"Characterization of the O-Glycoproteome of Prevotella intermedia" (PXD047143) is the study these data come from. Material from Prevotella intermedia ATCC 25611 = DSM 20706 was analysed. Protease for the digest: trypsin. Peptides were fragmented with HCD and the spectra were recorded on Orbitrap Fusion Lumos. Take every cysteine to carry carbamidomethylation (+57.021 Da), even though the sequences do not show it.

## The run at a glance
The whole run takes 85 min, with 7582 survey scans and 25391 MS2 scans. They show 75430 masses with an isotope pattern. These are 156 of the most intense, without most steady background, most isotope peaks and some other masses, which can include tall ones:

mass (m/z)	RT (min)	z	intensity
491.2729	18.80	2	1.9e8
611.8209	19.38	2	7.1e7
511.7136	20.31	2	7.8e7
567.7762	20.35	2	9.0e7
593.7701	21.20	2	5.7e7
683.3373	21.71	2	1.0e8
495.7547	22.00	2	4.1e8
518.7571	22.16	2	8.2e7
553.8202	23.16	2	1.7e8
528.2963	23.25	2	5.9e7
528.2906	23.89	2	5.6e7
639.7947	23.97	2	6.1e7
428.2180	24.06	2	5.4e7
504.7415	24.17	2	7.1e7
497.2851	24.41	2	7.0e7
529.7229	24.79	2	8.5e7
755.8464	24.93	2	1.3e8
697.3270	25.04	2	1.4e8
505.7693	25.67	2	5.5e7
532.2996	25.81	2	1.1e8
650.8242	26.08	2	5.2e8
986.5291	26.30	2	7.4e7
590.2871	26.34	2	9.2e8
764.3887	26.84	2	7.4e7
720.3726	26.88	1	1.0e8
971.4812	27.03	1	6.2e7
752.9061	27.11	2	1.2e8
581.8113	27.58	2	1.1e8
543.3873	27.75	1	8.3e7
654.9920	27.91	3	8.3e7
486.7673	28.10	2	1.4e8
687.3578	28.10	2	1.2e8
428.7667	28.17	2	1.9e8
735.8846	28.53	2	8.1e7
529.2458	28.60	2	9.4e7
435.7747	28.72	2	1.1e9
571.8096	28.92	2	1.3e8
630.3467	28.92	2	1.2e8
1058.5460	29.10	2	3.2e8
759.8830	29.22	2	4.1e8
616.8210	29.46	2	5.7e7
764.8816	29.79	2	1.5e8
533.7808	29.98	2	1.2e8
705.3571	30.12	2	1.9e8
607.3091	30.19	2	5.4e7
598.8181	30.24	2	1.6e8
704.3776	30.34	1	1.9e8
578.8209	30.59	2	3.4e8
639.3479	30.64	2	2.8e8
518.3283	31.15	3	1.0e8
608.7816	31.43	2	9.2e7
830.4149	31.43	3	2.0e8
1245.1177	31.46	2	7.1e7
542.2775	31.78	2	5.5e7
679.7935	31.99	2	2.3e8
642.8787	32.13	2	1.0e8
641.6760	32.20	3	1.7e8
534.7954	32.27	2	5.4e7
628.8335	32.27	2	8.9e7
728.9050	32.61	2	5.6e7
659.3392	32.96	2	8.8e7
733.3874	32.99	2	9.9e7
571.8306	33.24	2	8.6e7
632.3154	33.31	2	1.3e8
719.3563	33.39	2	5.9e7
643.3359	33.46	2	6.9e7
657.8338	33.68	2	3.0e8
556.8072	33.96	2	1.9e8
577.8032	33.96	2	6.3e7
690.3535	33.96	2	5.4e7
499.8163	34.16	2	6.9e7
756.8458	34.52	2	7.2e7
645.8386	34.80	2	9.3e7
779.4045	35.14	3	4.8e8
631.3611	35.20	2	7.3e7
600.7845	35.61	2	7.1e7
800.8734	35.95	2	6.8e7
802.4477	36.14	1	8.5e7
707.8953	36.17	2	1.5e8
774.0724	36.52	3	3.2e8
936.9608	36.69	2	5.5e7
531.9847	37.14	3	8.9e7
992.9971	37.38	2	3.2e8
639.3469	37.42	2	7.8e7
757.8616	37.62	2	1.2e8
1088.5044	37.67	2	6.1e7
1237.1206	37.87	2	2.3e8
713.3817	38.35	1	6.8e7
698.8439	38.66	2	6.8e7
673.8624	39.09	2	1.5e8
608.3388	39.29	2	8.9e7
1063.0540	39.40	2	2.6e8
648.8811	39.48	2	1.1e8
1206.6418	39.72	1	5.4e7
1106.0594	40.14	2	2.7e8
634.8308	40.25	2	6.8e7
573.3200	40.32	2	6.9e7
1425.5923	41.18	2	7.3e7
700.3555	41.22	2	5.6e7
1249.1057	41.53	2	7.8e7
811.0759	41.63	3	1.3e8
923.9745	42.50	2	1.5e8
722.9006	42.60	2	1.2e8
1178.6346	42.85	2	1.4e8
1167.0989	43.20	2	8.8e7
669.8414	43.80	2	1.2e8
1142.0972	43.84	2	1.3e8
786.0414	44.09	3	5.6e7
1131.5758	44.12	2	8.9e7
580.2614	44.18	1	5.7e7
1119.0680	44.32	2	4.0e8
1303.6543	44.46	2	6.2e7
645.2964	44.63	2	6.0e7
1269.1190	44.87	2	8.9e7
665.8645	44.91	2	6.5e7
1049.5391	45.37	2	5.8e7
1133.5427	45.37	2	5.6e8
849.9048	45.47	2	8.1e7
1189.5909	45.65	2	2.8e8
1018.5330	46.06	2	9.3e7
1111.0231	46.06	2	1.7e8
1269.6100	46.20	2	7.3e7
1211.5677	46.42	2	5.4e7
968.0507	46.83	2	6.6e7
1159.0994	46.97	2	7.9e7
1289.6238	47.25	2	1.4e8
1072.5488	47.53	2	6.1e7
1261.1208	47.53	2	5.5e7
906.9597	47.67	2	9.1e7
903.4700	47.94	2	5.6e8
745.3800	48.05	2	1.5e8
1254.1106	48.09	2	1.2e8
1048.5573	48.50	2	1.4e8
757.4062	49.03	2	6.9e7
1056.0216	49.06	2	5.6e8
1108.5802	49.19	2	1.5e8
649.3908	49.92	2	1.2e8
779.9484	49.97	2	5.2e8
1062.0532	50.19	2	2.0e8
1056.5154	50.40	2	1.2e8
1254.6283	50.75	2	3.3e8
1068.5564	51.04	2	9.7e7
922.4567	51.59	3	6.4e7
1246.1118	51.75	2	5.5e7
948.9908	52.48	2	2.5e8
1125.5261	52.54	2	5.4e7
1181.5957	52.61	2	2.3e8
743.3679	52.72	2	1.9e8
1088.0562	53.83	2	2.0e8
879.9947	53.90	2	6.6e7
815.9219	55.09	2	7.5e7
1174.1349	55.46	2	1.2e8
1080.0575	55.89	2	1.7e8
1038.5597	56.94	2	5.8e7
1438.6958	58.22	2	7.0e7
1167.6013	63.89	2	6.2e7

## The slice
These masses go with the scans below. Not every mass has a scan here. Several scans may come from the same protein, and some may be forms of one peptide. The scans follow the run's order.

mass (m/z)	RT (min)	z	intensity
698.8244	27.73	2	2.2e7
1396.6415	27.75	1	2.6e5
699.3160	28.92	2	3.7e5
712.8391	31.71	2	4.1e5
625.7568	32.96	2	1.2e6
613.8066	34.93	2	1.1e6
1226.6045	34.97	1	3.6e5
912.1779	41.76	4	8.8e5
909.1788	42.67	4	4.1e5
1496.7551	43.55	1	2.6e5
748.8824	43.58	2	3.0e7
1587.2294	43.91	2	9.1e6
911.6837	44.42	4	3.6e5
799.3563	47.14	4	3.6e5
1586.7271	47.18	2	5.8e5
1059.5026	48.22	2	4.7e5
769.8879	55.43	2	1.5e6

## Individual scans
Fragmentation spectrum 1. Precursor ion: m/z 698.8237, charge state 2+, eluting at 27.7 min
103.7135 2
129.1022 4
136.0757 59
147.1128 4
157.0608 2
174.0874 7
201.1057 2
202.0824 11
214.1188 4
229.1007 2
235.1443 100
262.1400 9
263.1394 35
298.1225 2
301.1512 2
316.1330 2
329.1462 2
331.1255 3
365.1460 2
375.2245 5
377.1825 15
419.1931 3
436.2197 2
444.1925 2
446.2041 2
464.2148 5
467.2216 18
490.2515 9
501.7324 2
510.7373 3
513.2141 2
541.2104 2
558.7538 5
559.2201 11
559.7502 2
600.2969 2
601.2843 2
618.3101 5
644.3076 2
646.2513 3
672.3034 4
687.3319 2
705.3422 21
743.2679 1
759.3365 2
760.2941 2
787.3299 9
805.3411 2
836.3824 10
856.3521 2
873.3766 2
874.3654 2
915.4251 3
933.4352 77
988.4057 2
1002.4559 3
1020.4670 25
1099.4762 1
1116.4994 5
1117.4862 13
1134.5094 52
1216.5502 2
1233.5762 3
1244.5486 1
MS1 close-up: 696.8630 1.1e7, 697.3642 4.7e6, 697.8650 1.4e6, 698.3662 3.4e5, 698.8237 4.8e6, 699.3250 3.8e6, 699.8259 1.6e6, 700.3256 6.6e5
Potential peptides:
1. YVNSPMSQDIDK | confident, 99%
From: Ancillary SecYEG translocon subunit/Cell division coordinator CpoB TPR domain-containing protein (CTI18_12565, A0A2A6EKK3)
Peak annotations: 235.14 = a2; 933.44 = y8; 136.08 = Imm-Y; 1134.51 = y10; 263.14 = b2; 1020.47 = y9; 705.34 = y6; 467.22 = y8++; 377.18 = b3; 202.08 = internal NS; 559.22 = internal PMSQD; 836.38 = y7; 490.25 = y4; 262.14 = y2; 174.09 = internal NS-CO; 618.31 = y5; 1116.50 = y10-H2O; 558.75 = y10-H2O++; 375.22 = y3; 464.21 = b4; 214.12 = internal VN; 147.11 = y1; 672.30 = internal PMSQDI; 129.10 = y1-H2O; 915.43 = y8-H2O; 1233.58 = y11; 510.74 = y9++; 331.13 = internal SQD; 1002.46 = y9-H2O; 501.73 = y9-H2O++; 436.22 = a4; 316.13 = internal SPM; 444.19 = internal PMSQ; 446.20 = b4-H2O; 601.28 = y5-NH3; 229.10 = internal PM; 298.12 = internal SPM-H2O; 301.15 = internal VNS; 201.11 = internal PM-CO; 687.33 = y6-H2O; 600.30 = y5-H2O; 1216.55 = y11-NH3

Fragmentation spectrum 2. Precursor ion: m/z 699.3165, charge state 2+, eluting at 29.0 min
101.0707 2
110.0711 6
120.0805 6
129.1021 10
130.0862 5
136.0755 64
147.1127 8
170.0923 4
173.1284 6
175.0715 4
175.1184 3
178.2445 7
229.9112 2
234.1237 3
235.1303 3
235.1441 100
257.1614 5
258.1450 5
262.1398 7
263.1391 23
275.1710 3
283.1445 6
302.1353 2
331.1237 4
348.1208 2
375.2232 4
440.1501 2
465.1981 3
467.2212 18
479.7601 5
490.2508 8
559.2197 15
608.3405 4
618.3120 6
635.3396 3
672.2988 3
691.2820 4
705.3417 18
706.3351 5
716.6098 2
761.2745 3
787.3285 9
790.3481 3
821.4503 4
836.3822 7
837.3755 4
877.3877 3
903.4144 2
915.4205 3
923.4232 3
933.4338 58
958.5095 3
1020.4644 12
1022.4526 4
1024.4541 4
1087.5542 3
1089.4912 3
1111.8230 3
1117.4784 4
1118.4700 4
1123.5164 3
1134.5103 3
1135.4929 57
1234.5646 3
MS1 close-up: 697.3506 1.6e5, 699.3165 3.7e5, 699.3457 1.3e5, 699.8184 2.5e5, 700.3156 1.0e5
Against scan 1, the neutral mass is about 0.99 Da heavier. The peaks in common include that scan's y3, y4, y5, y6, y7, y8, y8++ and y9. Moved by the same mass: scan 1's b4 to 465.20, y10 to 1135.49, y11 to 1234.56.
Potential peptides:
1. YVN(+0.98)SPMSQDIDK | confident, 99%
From: Ancillary SecYEG translocon subunit/Cell division coordinator CpoB TPR domain-containing protein (CTI18_12565, A0A2A6EKK3)
Peak annotations: 235.14 = a2; 136.08 = Imm-Y; 933.43 = y8; 1135.49 = y10; 263.14 = b2; 467.22 = y8++; 705.34 = y6; 559.22 = internal PMSQD; 1020.46 = y9; 129.10 = y1-H2O; 490.25 = y4; 147.11 = y1; 836.38 = y7; 262.14 = y2; 618.31 = y5; 130.09 = y1-NH3; 1117.48 = y10-H2O; 375.22 = y3; 331.12 = internal SQD; 915.42 = y8-H2O; 672.30 = internal PMSQDI; 465.20 = b4; 1234.56 = y11; 101.07 = Imm-Q; 302.14 = internal VN(+0.98)S

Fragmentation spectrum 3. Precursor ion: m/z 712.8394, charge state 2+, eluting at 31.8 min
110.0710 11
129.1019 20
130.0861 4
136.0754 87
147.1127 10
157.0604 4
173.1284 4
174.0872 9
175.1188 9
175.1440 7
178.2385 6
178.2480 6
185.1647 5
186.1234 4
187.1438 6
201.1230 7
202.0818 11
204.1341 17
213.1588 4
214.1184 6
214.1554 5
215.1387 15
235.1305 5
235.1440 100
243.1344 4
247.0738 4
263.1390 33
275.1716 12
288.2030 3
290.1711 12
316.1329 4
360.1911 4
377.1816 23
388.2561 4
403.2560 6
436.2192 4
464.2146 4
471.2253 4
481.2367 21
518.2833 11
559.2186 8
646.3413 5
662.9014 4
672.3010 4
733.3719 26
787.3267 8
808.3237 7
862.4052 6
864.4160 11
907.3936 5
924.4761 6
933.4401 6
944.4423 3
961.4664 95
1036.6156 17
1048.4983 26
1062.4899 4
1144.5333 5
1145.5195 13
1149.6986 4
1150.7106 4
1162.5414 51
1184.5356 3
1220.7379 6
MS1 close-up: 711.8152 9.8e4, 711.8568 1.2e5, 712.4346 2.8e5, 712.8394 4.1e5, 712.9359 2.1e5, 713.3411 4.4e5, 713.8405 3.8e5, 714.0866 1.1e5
Potential peptides: unidentified

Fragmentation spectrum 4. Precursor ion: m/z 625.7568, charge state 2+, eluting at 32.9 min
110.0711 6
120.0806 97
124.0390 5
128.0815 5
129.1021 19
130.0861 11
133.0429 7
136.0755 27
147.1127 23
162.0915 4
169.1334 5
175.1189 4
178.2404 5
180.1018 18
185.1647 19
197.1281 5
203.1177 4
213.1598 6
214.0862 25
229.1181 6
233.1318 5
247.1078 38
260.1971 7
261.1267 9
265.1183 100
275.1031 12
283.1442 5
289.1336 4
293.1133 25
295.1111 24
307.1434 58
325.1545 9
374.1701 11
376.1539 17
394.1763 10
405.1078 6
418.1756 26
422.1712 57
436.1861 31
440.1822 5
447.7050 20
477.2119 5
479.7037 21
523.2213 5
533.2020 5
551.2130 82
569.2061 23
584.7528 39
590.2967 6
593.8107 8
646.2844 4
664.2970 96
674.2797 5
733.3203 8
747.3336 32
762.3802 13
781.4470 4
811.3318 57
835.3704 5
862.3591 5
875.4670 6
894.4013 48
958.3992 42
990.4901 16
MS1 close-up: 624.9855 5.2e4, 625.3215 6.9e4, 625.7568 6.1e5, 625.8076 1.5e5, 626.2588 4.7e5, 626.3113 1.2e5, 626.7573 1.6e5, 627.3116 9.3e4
Potential peptides:
1. EYFM(+15.99)IDECK | confident, 99%
From: Uncharacterized protein (PIOMA14_I_1344, A0A0S3UK14)
Peak annotations: 265.12 = a2; 120.08 = Imm-F; 664.30 = y5; 551.21 = y4; 307.14 = y2; 422.17 = b3-H2O; 811.33 = y6; 894.40 = y7-CH4SO; 958.40 = y7; 747.33 = y6-CH4SO; 436.19 = y3; 136.08 = Imm-Y; 418.18 = y3-H2O; 293.11 = b2; 295.11 = internal FM(+15.99); 569.21 = b4-H2O; 147.11 = y1; 479.70 = y7++; 447.71 = y7-CH4SO++; 129.10 = y1-H2O; 376.15 = internal M(+15.99)ID; 275.10 = b2-H2O; 130.09 = y1-NH3; 261.13 = internal M(+15.99)I; 133.04 = Imm-C(cam); 405.11 = internal DEC; 229.12 = internal ID; 233.13 = internal M(+15.99)I-CO; 440.18 = b3; 533.20 = y4-H2O; 523.22 = b4-CH4SO; 289.13 = y2-H2O; 646.28 = y5-H2O

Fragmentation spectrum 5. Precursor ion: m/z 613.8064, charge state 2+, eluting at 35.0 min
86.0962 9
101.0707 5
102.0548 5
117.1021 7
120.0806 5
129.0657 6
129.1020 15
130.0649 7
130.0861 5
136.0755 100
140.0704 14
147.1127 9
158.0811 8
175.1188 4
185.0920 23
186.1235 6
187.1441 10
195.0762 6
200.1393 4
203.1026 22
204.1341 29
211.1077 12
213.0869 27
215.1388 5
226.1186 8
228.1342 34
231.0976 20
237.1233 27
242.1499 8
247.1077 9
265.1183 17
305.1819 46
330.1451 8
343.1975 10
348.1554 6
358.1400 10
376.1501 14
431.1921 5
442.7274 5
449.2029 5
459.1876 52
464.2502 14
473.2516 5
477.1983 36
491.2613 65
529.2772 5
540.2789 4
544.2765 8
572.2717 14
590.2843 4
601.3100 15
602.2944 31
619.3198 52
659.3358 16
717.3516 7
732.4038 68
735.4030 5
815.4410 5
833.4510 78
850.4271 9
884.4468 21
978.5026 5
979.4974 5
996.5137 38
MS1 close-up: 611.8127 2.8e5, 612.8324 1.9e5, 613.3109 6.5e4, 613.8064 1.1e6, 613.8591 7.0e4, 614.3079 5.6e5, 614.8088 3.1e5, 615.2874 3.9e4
Potential peptides:
1. ETYTLQWTGK | confident, 99%
From: Uncharacterized protein (PIOMA14_I_1344, A0A0S3UK14)
Peak annotations: 136.08 = Imm-Y; 833.45 = y7; 732.40 = y6; 491.26 = y4; 619.32 = y5; 305.18 = y3; 996.51 = y8; 477.20 = b4-H2O; 602.29 = y5-NH3; 204.13 = y2; 237.12 = internal TY-CO; 213.09 = b2-H2O; 203.10 = a2; 231.10 = b2; 265.12 = internal TY; 601.31 = y5-H2O; 129.10 = y1-H2O; 376.15 = b3-H2O; 187.14 = internal TL-CO; 343.20 = internal TLQ; 86.10 = Imm-L/I; 247.11 = internal TY-H2O; 147.11 = y1; 242.15 = internal LQ; 186.12 = y2-H2O; 473.25 = y4-H2O; 215.14 = internal TL; 979.50 = y8-NH3; 102.05 = a1; 815.44 = y7-H2O; 978.50 = y8-H2O; 529.28 = internal TLQW; 101.07 = Imm-Q; 130.09 = y1-NH3; 590.28 = b5-H2O; 540.28 = y9-H2O++

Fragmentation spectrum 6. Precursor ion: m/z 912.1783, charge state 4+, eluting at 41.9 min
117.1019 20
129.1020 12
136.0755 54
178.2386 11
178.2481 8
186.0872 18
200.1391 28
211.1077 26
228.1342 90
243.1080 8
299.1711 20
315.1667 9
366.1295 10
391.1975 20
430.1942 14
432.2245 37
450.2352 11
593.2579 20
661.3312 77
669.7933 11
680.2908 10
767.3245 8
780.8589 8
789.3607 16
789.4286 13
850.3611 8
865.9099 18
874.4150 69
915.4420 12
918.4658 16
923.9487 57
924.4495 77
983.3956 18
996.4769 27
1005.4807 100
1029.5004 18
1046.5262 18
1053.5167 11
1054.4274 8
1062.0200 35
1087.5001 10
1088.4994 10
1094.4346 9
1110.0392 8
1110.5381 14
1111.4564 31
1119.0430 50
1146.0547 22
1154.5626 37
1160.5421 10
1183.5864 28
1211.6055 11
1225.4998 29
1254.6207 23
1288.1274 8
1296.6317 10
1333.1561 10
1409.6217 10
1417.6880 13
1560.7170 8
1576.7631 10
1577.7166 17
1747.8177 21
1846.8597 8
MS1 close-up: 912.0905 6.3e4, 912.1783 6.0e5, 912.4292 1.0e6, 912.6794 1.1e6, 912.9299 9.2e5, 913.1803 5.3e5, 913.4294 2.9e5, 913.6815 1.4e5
Potential peptides:
1. VQSDYSSTDAGNLANLYVGLCYAHQEKPNW(+15.99)TK | likely, 75%
From: Ancillary SecYEG translocon subunit/Cell division coordinator CpoB TPR domain-containing protein (CTI18_12565, A0A2A6EKK3), if the peptide is right
Peak annotations: 1005.48 = y16++; 228.13 = b2; 661.33 = y5; 924.45 = y15++ M+1; 874.42 = y14++; 923.95 = y15++; 136.08 = Imm-Y; 1119.04 = y18++; 1154.56 = y19++; 432.22 = y3-H2O; 1062.02 = y17++; 1111.46 = b11; 1225.50 = b12; 1183.59 = y9; 200.14 = a2; 996.48 = y16-H2O++; 211.11 = b2-NH3; 1254.62 = y10; 1146.05 = y19-NH3++; 1747.82 = y14; 299.17 = internal NLA; 593.26 = b5; 391.20 = internal NLY; 1046.53 = y8; 983.40 = b9; 1029.50 = y8-NH3; 186.09 = internal AN; 865.91 = y14-NH3++; 1577.72 = y12; 918.47 = y7; 789.36 = y12++; 430.19 = b4; 1110.54 = y18-NH3++; 789.43 = y6; 1417.69 = y11; 915.44 = y15-NH3++; 129.10 = y1-H2O; 450.24 = y3; 1053.52 = y17-NH3++; 366.13 = internal SDY; 680.29 = b6; 1296.63 = y22++; 1409.62 = b14; 315.17 = b3; 1094.43 = b11-NH3; 850.36 = b8-H2O; 1054.43 = b10; 1288.13 = y22-NH3++; 1110.04 = y18-H2O++; 767.32 = b7; 243.11 = internal AGN

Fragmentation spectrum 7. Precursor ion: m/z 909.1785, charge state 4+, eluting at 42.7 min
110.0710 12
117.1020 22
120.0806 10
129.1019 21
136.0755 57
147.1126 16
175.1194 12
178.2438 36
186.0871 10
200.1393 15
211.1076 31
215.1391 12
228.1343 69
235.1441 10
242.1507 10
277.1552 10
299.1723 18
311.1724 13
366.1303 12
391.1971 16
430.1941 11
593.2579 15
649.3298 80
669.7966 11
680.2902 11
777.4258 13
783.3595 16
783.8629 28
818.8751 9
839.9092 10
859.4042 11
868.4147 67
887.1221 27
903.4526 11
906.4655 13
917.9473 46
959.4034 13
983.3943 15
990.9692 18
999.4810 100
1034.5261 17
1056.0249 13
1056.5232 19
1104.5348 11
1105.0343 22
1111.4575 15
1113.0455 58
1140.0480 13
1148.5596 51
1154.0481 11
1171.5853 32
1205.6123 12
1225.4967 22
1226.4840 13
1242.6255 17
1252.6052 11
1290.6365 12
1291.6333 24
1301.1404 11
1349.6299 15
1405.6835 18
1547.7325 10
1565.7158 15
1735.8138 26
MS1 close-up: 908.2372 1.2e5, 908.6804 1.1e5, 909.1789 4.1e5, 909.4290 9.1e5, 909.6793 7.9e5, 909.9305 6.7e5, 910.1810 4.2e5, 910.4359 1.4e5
Potential peptides:
1. VQSDYSSTDAGNLANLYVGLCYAHQEKPNW(+3.99)TK | probable, 85%
From: Ancillary SecYEG translocon subunit/Cell division coordinator CpoB TPR domain-containing protein (CTI18_12565, A0A2A6EKK3)
Peak annotations: 999.48 = y16++; 649.33 = y5; 228.13 = b2; 868.41 = y14++; 1113.05 = y18++; 136.08 = Imm-Y; 1148.56 = y19++; 917.95 = y15++; 1171.59 = y9; 211.11 = b2-NH3; 783.86 = y12++ M+1; 1735.81 = y14; 1105.03 = y18-NH3++ M+1; 1225.50 = b12; 129.10 = y1-H2O; 1056.52 = y17++ M+1; 1405.68 = y11; 299.17 = internal NLA; 990.97 = y16-NH3++; 1242.63 = y10; 1034.53 = y8; 147.11 = y1; 391.20 = y9+++; 783.36 = y12++; 593.26 = b5; 1565.72 = y12; 1111.46 = b11; 200.14 = a2; 983.39 = b9; 777.43 = y6; 1056.02 = y17++; 1140.05 = y19-NH3++; 906.47 = y7; 110.07 = Imm-H; 366.13 = internal SDY; 1290.64 = y22++; 859.40 = y14-H2O++; 680.29 = b6; 430.19 = b4; 1104.53 = y18-NH3++; 277.16 = internal LY; 839.91 = y13++; 186.09 = internal AN

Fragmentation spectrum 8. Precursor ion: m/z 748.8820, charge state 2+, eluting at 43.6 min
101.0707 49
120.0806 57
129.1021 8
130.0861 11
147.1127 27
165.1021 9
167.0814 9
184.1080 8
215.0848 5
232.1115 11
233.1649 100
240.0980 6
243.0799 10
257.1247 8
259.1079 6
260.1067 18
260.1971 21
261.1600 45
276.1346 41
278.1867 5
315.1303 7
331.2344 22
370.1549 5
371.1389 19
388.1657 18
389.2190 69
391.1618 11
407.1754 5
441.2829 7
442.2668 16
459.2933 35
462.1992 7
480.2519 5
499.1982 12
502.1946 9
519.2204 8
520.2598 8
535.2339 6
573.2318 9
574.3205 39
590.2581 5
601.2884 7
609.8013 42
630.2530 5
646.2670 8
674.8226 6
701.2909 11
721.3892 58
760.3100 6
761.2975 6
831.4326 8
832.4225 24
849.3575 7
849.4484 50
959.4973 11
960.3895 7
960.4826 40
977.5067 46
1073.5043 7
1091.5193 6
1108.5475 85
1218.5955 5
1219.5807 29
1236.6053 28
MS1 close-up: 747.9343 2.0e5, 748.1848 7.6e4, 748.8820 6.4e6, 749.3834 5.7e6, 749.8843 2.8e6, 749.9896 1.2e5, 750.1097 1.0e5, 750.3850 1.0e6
Potential peptides:
1. LFQMQQFDQALK | confident, 99%
From: Ancillary SecYEG translocon subunit/Cell division coordinator CpoB TPR domain-containing protein (CTI18_12565, A0A2A6EKK3)
Peak annotations: 233.16 = a2; 1108.55 = y9; 389.22 = b3; 721.39 = y6; 120.08 = Imm-F; 849.45 = y7; 101.07 = Imm-Q; 977.51 = y8; 261.16 = b2; 609.80 = y10-H2O++; 276.13 = internal FQ; 960.48 = y8-NH3; 574.32 = y5; 459.29 = y4; 1236.61 = y10; 147.11 = y1; 832.42 = y7-NH3; 331.23 = y3; 260.20 = y2; 388.17 = internal QMQ; 260.11 = internal QM; 442.27 = y4-NH3; 232.11 = internal QM-CO; 959.50 = y8-H2O; 391.16 = internal QFD; 130.09 = y1-NH3; 831.43 = y7-H2O; 129.10 = y1-H2O; 257.12 = internal QQ; 519.22 = internal QQFD; 520.26 = b4; 462.20 = internal FDQA; 315.13 = internal DQA; 441.28 = y4-H2O; 1091.52 = y9-NH3; 535.23 = internal FQMQ; 480.25 = y8-H2O++; 1218.60 = y10-H2O; 407.18 = internal FQM

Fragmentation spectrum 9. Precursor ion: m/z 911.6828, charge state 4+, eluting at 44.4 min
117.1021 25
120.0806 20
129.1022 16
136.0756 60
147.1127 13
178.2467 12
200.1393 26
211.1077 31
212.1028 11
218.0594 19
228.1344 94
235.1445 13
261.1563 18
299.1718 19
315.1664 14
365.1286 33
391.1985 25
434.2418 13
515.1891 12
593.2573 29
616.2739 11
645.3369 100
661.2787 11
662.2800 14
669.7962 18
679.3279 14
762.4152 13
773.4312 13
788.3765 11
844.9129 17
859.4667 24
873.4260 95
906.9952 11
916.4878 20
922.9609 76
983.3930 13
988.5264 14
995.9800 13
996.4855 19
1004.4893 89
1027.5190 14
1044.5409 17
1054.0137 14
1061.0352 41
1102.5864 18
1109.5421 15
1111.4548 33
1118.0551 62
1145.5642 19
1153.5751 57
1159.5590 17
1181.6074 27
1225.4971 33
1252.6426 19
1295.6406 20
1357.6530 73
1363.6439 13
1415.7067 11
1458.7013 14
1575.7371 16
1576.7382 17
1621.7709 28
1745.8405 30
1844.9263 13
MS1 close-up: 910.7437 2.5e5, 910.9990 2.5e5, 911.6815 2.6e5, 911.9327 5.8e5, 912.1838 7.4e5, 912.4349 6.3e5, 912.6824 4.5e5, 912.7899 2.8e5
Against scan 7, the neutral mass is about 10.02 Da heavier. Recurring here: scan 7's b2, b5, b9, b11, b12 and y1. Shifted by that mass: that scan's y7 to 916.49, y8 to 1044.54, y9 to 1181.61, y10 to 1252.64, y11 to 1415.71.
Potential peptides:
1. VQSDYSSTDAGNLANLYVGLCYAHQE(+14.02)KPNWTK | probable, 90%
From: Ancillary SecYEG translocon subunit/Cell division coordinator CpoB TPR domain-containing protein (CTI18_12565, A0A2A6EKK3)
Peak annotations: 645.34 = y5; 873.43 = y14++; 228.13 = b2; 1004.49 = y16++; 922.96 = y15++; 1118.06 = y18++; 136.08 = Imm-Y; 1153.58 = y19++; 1061.04 = y17++; 1111.45 = b11; 1225.50 = b12; 211.11 = b2-NH3; 1745.84 = y14; 593.26 = b5; 1181.61 = y9; 200.14 = a2; 391.20 = internal NLY; 916.49 = y7; 1295.64 = y22++; 996.49 = y16-NH3++ M+1; 1252.64 = y10; 299.17 = internal NLA; 1576.74 = y12 M+1; 1044.54 = y8; 844.91 = y13++; 1575.74 = y12; 129.10 = y1-H2O; 1109.54 = y18-NH3++; 315.17 = b3; 662.28 = b6-H2O; 1027.52 = y8-NH3; 1844.93 = y15; 434.24 = y3; 995.98 = y16-NH3++; 147.11 = y1; 983.39 = b9; 773.43 = y6; 1415.71 = y11; 212.10 = internal PN; 788.38 = y12++

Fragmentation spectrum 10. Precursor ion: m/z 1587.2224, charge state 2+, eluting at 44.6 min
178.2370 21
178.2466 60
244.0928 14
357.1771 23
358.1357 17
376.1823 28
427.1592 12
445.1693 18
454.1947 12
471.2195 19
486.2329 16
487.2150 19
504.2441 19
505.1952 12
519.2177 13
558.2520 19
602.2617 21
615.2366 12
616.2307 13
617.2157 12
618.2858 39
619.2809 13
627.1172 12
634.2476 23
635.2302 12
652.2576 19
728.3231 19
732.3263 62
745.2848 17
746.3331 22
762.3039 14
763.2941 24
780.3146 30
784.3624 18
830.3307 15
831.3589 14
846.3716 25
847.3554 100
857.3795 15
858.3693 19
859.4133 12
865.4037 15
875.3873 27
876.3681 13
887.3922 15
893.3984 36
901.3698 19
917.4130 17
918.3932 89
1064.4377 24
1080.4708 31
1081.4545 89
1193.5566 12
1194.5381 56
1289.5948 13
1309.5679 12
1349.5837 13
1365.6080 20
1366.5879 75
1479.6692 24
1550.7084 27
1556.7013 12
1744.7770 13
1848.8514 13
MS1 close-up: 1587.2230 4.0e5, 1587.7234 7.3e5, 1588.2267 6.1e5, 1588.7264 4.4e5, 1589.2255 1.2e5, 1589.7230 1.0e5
Potential peptides:
1. FSTSNDQIISPASQM(+15.99)ALGDIYAN(+0.98)NNQNDK | probable, 90%
2. FSTSNDQIISPASQM(+15.99)ALGDIYANN(+0.98)NQNDK | unlikely, 5%
The peaks do not settle the modification site.
From: Ancillary SecYEG translocon subunit/Cell division coordinator CpoB TPR domain-containing protein (CTI18_12565, A0A2A6EKK3)
Peak annotations for the leading candidate: 847.36 = y7; 1081.45 = y9; 918.39 = y8; 1366.59 = y12; 732.33 = y6; 1194.54 = y10; 618.29 = y5; 893.40 = b8; 780.31 = b7; 376.18 = y3; 875.39 = b8-H2O; 1550.71 = y14; 763.29 = b7-NH3; 1479.67 = y13; 1064.44 = y9-NH3; 357.18 = internal DQI; 634.25 = b6-H2O; 602.26 = internal PASQM(+15.99)A; 504.24 = y4; 901.37 = y8-NH3; 487.22 = y4-NH3; 652.26 = b6; 471.22 = internal NDQI; 445.17 = internal SNDQ; 358.14 = internal NDQ; 486.23 = y4-H2O; 830.33 = y7-NH3; 865.40 = a8; 244.09 = internal DQ; 762.30 = b7-H2O; 876.37 = b8-NH3; 519.22 = b5-H2O; 1309.57 = y11; 635.23 = b6-NH3

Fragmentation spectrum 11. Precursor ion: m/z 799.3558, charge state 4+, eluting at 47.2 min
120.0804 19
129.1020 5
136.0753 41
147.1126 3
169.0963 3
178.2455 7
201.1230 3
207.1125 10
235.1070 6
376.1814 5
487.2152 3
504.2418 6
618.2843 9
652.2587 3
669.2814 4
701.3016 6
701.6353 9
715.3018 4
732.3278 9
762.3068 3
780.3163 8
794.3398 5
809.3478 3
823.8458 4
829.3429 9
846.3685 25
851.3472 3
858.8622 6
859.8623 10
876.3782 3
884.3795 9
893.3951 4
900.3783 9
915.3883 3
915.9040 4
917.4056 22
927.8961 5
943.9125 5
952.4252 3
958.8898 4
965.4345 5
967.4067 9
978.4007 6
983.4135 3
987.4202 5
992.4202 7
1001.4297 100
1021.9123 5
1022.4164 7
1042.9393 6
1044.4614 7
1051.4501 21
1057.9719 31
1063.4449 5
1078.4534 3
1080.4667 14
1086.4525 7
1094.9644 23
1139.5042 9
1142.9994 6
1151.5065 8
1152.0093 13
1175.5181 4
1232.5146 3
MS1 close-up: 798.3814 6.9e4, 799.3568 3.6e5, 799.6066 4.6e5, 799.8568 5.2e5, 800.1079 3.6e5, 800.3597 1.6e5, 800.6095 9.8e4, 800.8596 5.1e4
Against scan 10, the neutral mass is about 20.96 Da heavier. Recurring here: scan 10's b6, b7, b8, y3, y4, y5 and y6.
Potential peptides:
1. FSTSNDQIISPASQMALGDIYANNNQNDK plus a calcium ion in place of two protons (+37.947 Da), site not determined | probable, 90%
From: Ancillary SecYEG translocon subunit/Cell division coordinator CpoB TPR domain-containing protein (CTI18_12565, A0A2A6EKK3)
Peak annotations: 136.08 = Imm-Y; 846.37 = y7; 1094.96 = y20++; 917.41 = y8; 1051.45 = y19++; 120.08 = Imm-F; 1080.47 = y9; 1152.01 = y21++ M+1; 207.11 = a2; 859.86 = y15++; 618.28 = y5; 829.34 = y7-NH3; 967.41 = y17++; 732.33 = y6; 900.38 = y8-NH3; 780.32 = b7; 1151.51 = y21++; 1086.45 = y20-NH3++; 1042.94 = y19-NH3++; 1143.00 = y21-NH3++; 504.24 = y4; 235.11 = b2; 794.34 = y14++; 376.18 = y3; 129.10 = y1-H2O; 1063.44 = y9-NH3; 893.40 = b8; 958.89 = y17-NH3++; 715.30 = y6-NH3; 147.11 = y1; 851.35 = y15-NH3++; 487.22 = y4-NH3; 876.38 = b8-NH3; 652.26 = b6; 201.12 = internal IS; 762.31 = b7-H2O; 169.10 = internal PA

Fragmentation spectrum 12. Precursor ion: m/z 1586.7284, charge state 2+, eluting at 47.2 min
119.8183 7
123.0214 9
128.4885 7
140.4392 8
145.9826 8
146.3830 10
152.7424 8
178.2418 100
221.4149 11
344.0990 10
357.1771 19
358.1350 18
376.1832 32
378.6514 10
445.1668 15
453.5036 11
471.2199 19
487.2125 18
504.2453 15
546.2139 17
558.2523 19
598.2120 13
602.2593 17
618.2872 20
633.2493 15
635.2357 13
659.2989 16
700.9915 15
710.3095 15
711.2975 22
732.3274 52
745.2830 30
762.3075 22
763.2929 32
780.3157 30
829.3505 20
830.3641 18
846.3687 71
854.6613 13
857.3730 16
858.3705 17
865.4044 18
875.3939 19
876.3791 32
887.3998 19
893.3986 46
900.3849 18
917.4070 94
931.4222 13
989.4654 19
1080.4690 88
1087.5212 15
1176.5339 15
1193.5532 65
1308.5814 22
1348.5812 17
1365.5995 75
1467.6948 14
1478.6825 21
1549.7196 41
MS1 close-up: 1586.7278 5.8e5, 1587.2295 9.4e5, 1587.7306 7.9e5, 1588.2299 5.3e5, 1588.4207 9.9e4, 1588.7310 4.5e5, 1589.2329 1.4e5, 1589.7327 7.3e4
Against scan 10, the neutral mass is about 0.99 Da lighter. Shared peaks include that scan's b7, b8, y3, y4, y5 and y6. Moved by the same mass: scan 10's y7 to 846.37, y8 to 917.41, y9 to 1080.47, y10 to 1193.55, y11 to 1308.58.
Potential peptides:
1. FSTSNDQIISPASQM(+15.99)ALGDIYANNNQNDK | confident, 99%
From: Ancillary SecYEG translocon subunit/Cell division coordinator CpoB TPR domain-containing protein (CTI18_12565, A0A2A6EKK3)
Peak annotations: 917.41 = y8; 1080.47 = y9; 1365.60 = y12; 846.37 = y7; 1193.55 = y10; 732.33 = y6; 893.40 = b8; 1549.72 = y14; 876.38 = b8-NH3; 763.29 = b7-NH3; 376.18 = y3; 780.32 = b7; 1308.58 = y11; 762.31 = b7-H2O; 1478.68 = y13; 829.35 = y7-NH3; 618.29 = y5; 989.47 = b9-NH3; 875.39 = b8-H2O; 357.18 = internal DQI; 471.22 = internal NDQI; 358.14 = internal NDQ; 865.40 = a8; 487.21 = y4-NH3; 900.38 = y8-NH3; 602.26 = internal PASQM(+15.99)A; 1348.58 = y12-NH3; 1176.53 = y10-NH3; 445.17 = internal SNDQ; 504.25 = y4; 635.24 = b6-NH3

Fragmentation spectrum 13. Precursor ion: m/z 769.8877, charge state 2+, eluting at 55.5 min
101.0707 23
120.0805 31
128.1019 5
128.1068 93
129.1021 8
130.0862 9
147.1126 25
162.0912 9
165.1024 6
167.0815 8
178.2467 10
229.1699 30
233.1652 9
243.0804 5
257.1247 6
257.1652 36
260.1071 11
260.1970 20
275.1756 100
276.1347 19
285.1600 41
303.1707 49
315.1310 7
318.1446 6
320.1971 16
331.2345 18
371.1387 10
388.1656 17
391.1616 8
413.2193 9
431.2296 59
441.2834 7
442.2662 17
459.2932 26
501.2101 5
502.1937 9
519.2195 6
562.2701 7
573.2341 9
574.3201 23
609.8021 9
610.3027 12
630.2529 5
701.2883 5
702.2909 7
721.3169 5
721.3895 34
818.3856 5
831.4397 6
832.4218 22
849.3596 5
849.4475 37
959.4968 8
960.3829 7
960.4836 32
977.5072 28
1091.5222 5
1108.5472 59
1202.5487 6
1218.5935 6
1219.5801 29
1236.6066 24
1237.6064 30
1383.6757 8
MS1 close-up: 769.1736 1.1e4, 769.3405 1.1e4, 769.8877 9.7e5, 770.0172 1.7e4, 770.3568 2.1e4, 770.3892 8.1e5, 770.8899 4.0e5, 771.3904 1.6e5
Against scan 8, this peptide measures about 42.01 Da heavier. Recurring here: that scan's y3, y4, y5, y6, y7, y8, y9 and y10. Shifted by that mass: scan 8's b2 to 303.17, b3 to 431.23, b4 to 562.27.
Potential peptides:
1. (+42.01)-LFQMQQFDQALK | likely, 80%
From: Ancillary SecYEG translocon subunit/Cell division coordinator CpoB TPR domain-containing protein (CTI18_12565, A0A2A6EKK3), if the peptide is right
Peak annotations: 275.18 = a2; 128.11 = a1; 1108.55 = y9; 431.23 = b3; 303.17 = b2; 285.16 = b2-H2O; 849.45 = y7; 721.39 = y6; 960.48 = y8-NH3; 120.08 = Imm-F; 1237.61 = y10 M+1; 1219.58 = y10-NH3; 977.51 = y8; 459.29 = y4; 147.11 = y1; 1236.61 = y10; 574.32 = y5; 101.07 = Imm-Q; 832.42 = y7-NH3; 260.20 = y2; 276.13 = internal FQ; 331.23 = y3; 388.17 = internal QMQ; 442.27 = y4-NH3; 610.30 = y10-H2O++ M+1; 260.11 = internal QM; 609.80 = y10-H2O++; 130.09 = y1-NH3; 413.22 = b3-H2O; 959.50 = y8-H2O; 391.16 = internal QFD; 1383.68 = y11; 129.10 = y1-H2O; 562.27 = b4; 441.28 = y4-H2O; 315.13 = internal DQA; 519.22 = internal QQFD; 257.12 = internal QQ; 831.44 = y7-H2O; 1218.59 = y10-H2O; 818.39 = b6; 1091.52 = y9-NH3

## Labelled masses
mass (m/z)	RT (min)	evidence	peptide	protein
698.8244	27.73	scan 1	YVNSPMSQDIDK	Ancillary SecYEG translocon subunit/Cell division coordinator CpoB TPR domain-containing protein (A0A2A6EKK3)
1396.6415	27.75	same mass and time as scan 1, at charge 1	YVNSPMSQDIDK	Ancillary SecYEG translocon subunit/Cell division coordinator CpoB TPR domain-containing protein (A0A2A6EKK3)
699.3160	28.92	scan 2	YVN(+0.98)SPMSQDIDK	Ancillary SecYEG translocon subunit/Cell division coordinator CpoB TPR domain-containing protein (A0A2A6EKK3)
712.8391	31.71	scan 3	unknown	-
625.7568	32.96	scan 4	EYFM(+15.99)IDECK	Uncharacterized protein (A0A0S3UK14)
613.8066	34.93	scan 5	ETYTLQWTGK	Uncharacterized protein (A0A0S3UK14)
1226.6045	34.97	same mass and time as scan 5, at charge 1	ETYTLQWTGK	Uncharacterized protein (A0A0S3UK14)
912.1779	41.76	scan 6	VQSDYSSTDAGNLANLYVGLCYAHQEKPNW(+15.99)TK (uncertain)	Ancillary SecYEG translocon subunit/Cell division coordinator CpoB TPR domain-containing protein (A0A2A6EKK3), if the peptide is right
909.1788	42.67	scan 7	VQSDYSSTDAGNLANLYVGLCYAHQEKPNW(+3.99)TK	Ancillary SecYEG translocon subunit/Cell division coordinator CpoB TPR domain-containing protein (A0A2A6EKK3)
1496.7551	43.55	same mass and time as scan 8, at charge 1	LFQMQQFDQALK	Ancillary SecYEG translocon subunit/Cell division coordinator CpoB TPR domain-containing protein (A0A2A6EKK3)
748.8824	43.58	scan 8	LFQMQQFDQALK	Ancillary SecYEG translocon subunit/Cell division coordinator CpoB TPR domain-containing protein (A0A2A6EKK3)
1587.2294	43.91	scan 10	FSTSNDQIISPASQM(+15.99)ALGDIYAN(+0.98)NNQNDK (site uncertain)	Ancillary SecYEG translocon subunit/Cell division coordinator CpoB TPR domain-containing protein (A0A2A6EKK3)
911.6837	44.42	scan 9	VQSDYSSTDAGNLANLYVGLCYAHQE(+14.02)KPNWTK	Ancillary SecYEG translocon subunit/Cell division coordinator CpoB TPR domain-containing protein (A0A2A6EKK3)
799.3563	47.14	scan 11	FSTSNDQIISPASQMALGDIYANNNQNDK and a calcium ion in place of two protons (+37.947 Da), position not fixed by the fragments	Ancillary SecYEG translocon subunit/Cell division coordinator CpoB TPR domain-containing protein (A0A2A6EKK3)
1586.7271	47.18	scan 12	FSTSNDQIISPASQM(+15.99)ALGDIYANNNQNDK	Ancillary SecYEG translocon subunit/Cell division coordinator CpoB TPR domain-containing protein (A0A2A6EKK3)
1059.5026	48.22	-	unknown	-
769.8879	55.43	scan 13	(+42.01)-LFQMQQFDQALK (uncertain)	Ancillary SecYEG translocon subunit/Cell division coordinator CpoB TPR domain-containing protein (A0A2A6EKK3), if the peptide is right

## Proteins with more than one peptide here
- Scans 1, 2, 7, 8, 9, 10, 11 and 12: 4 peptides of Ancillary SecYEG translocon subunit/Cell division coordinator CpoB TPR domain-containing protein (CTI18_12565, A0A2A6EKK3). These scans cover residues 67-78, 83-114, 122-150 and 206-217 of its 224 residues. Scans 6 and 13 may belong here too.
- Scans 4 and 5: 2 peptides of Uncharacterized protein (PIOMA14_I_1344, A0A0S3UK14). These scans cover residues 59-68 and 138-146 of its 199 residues.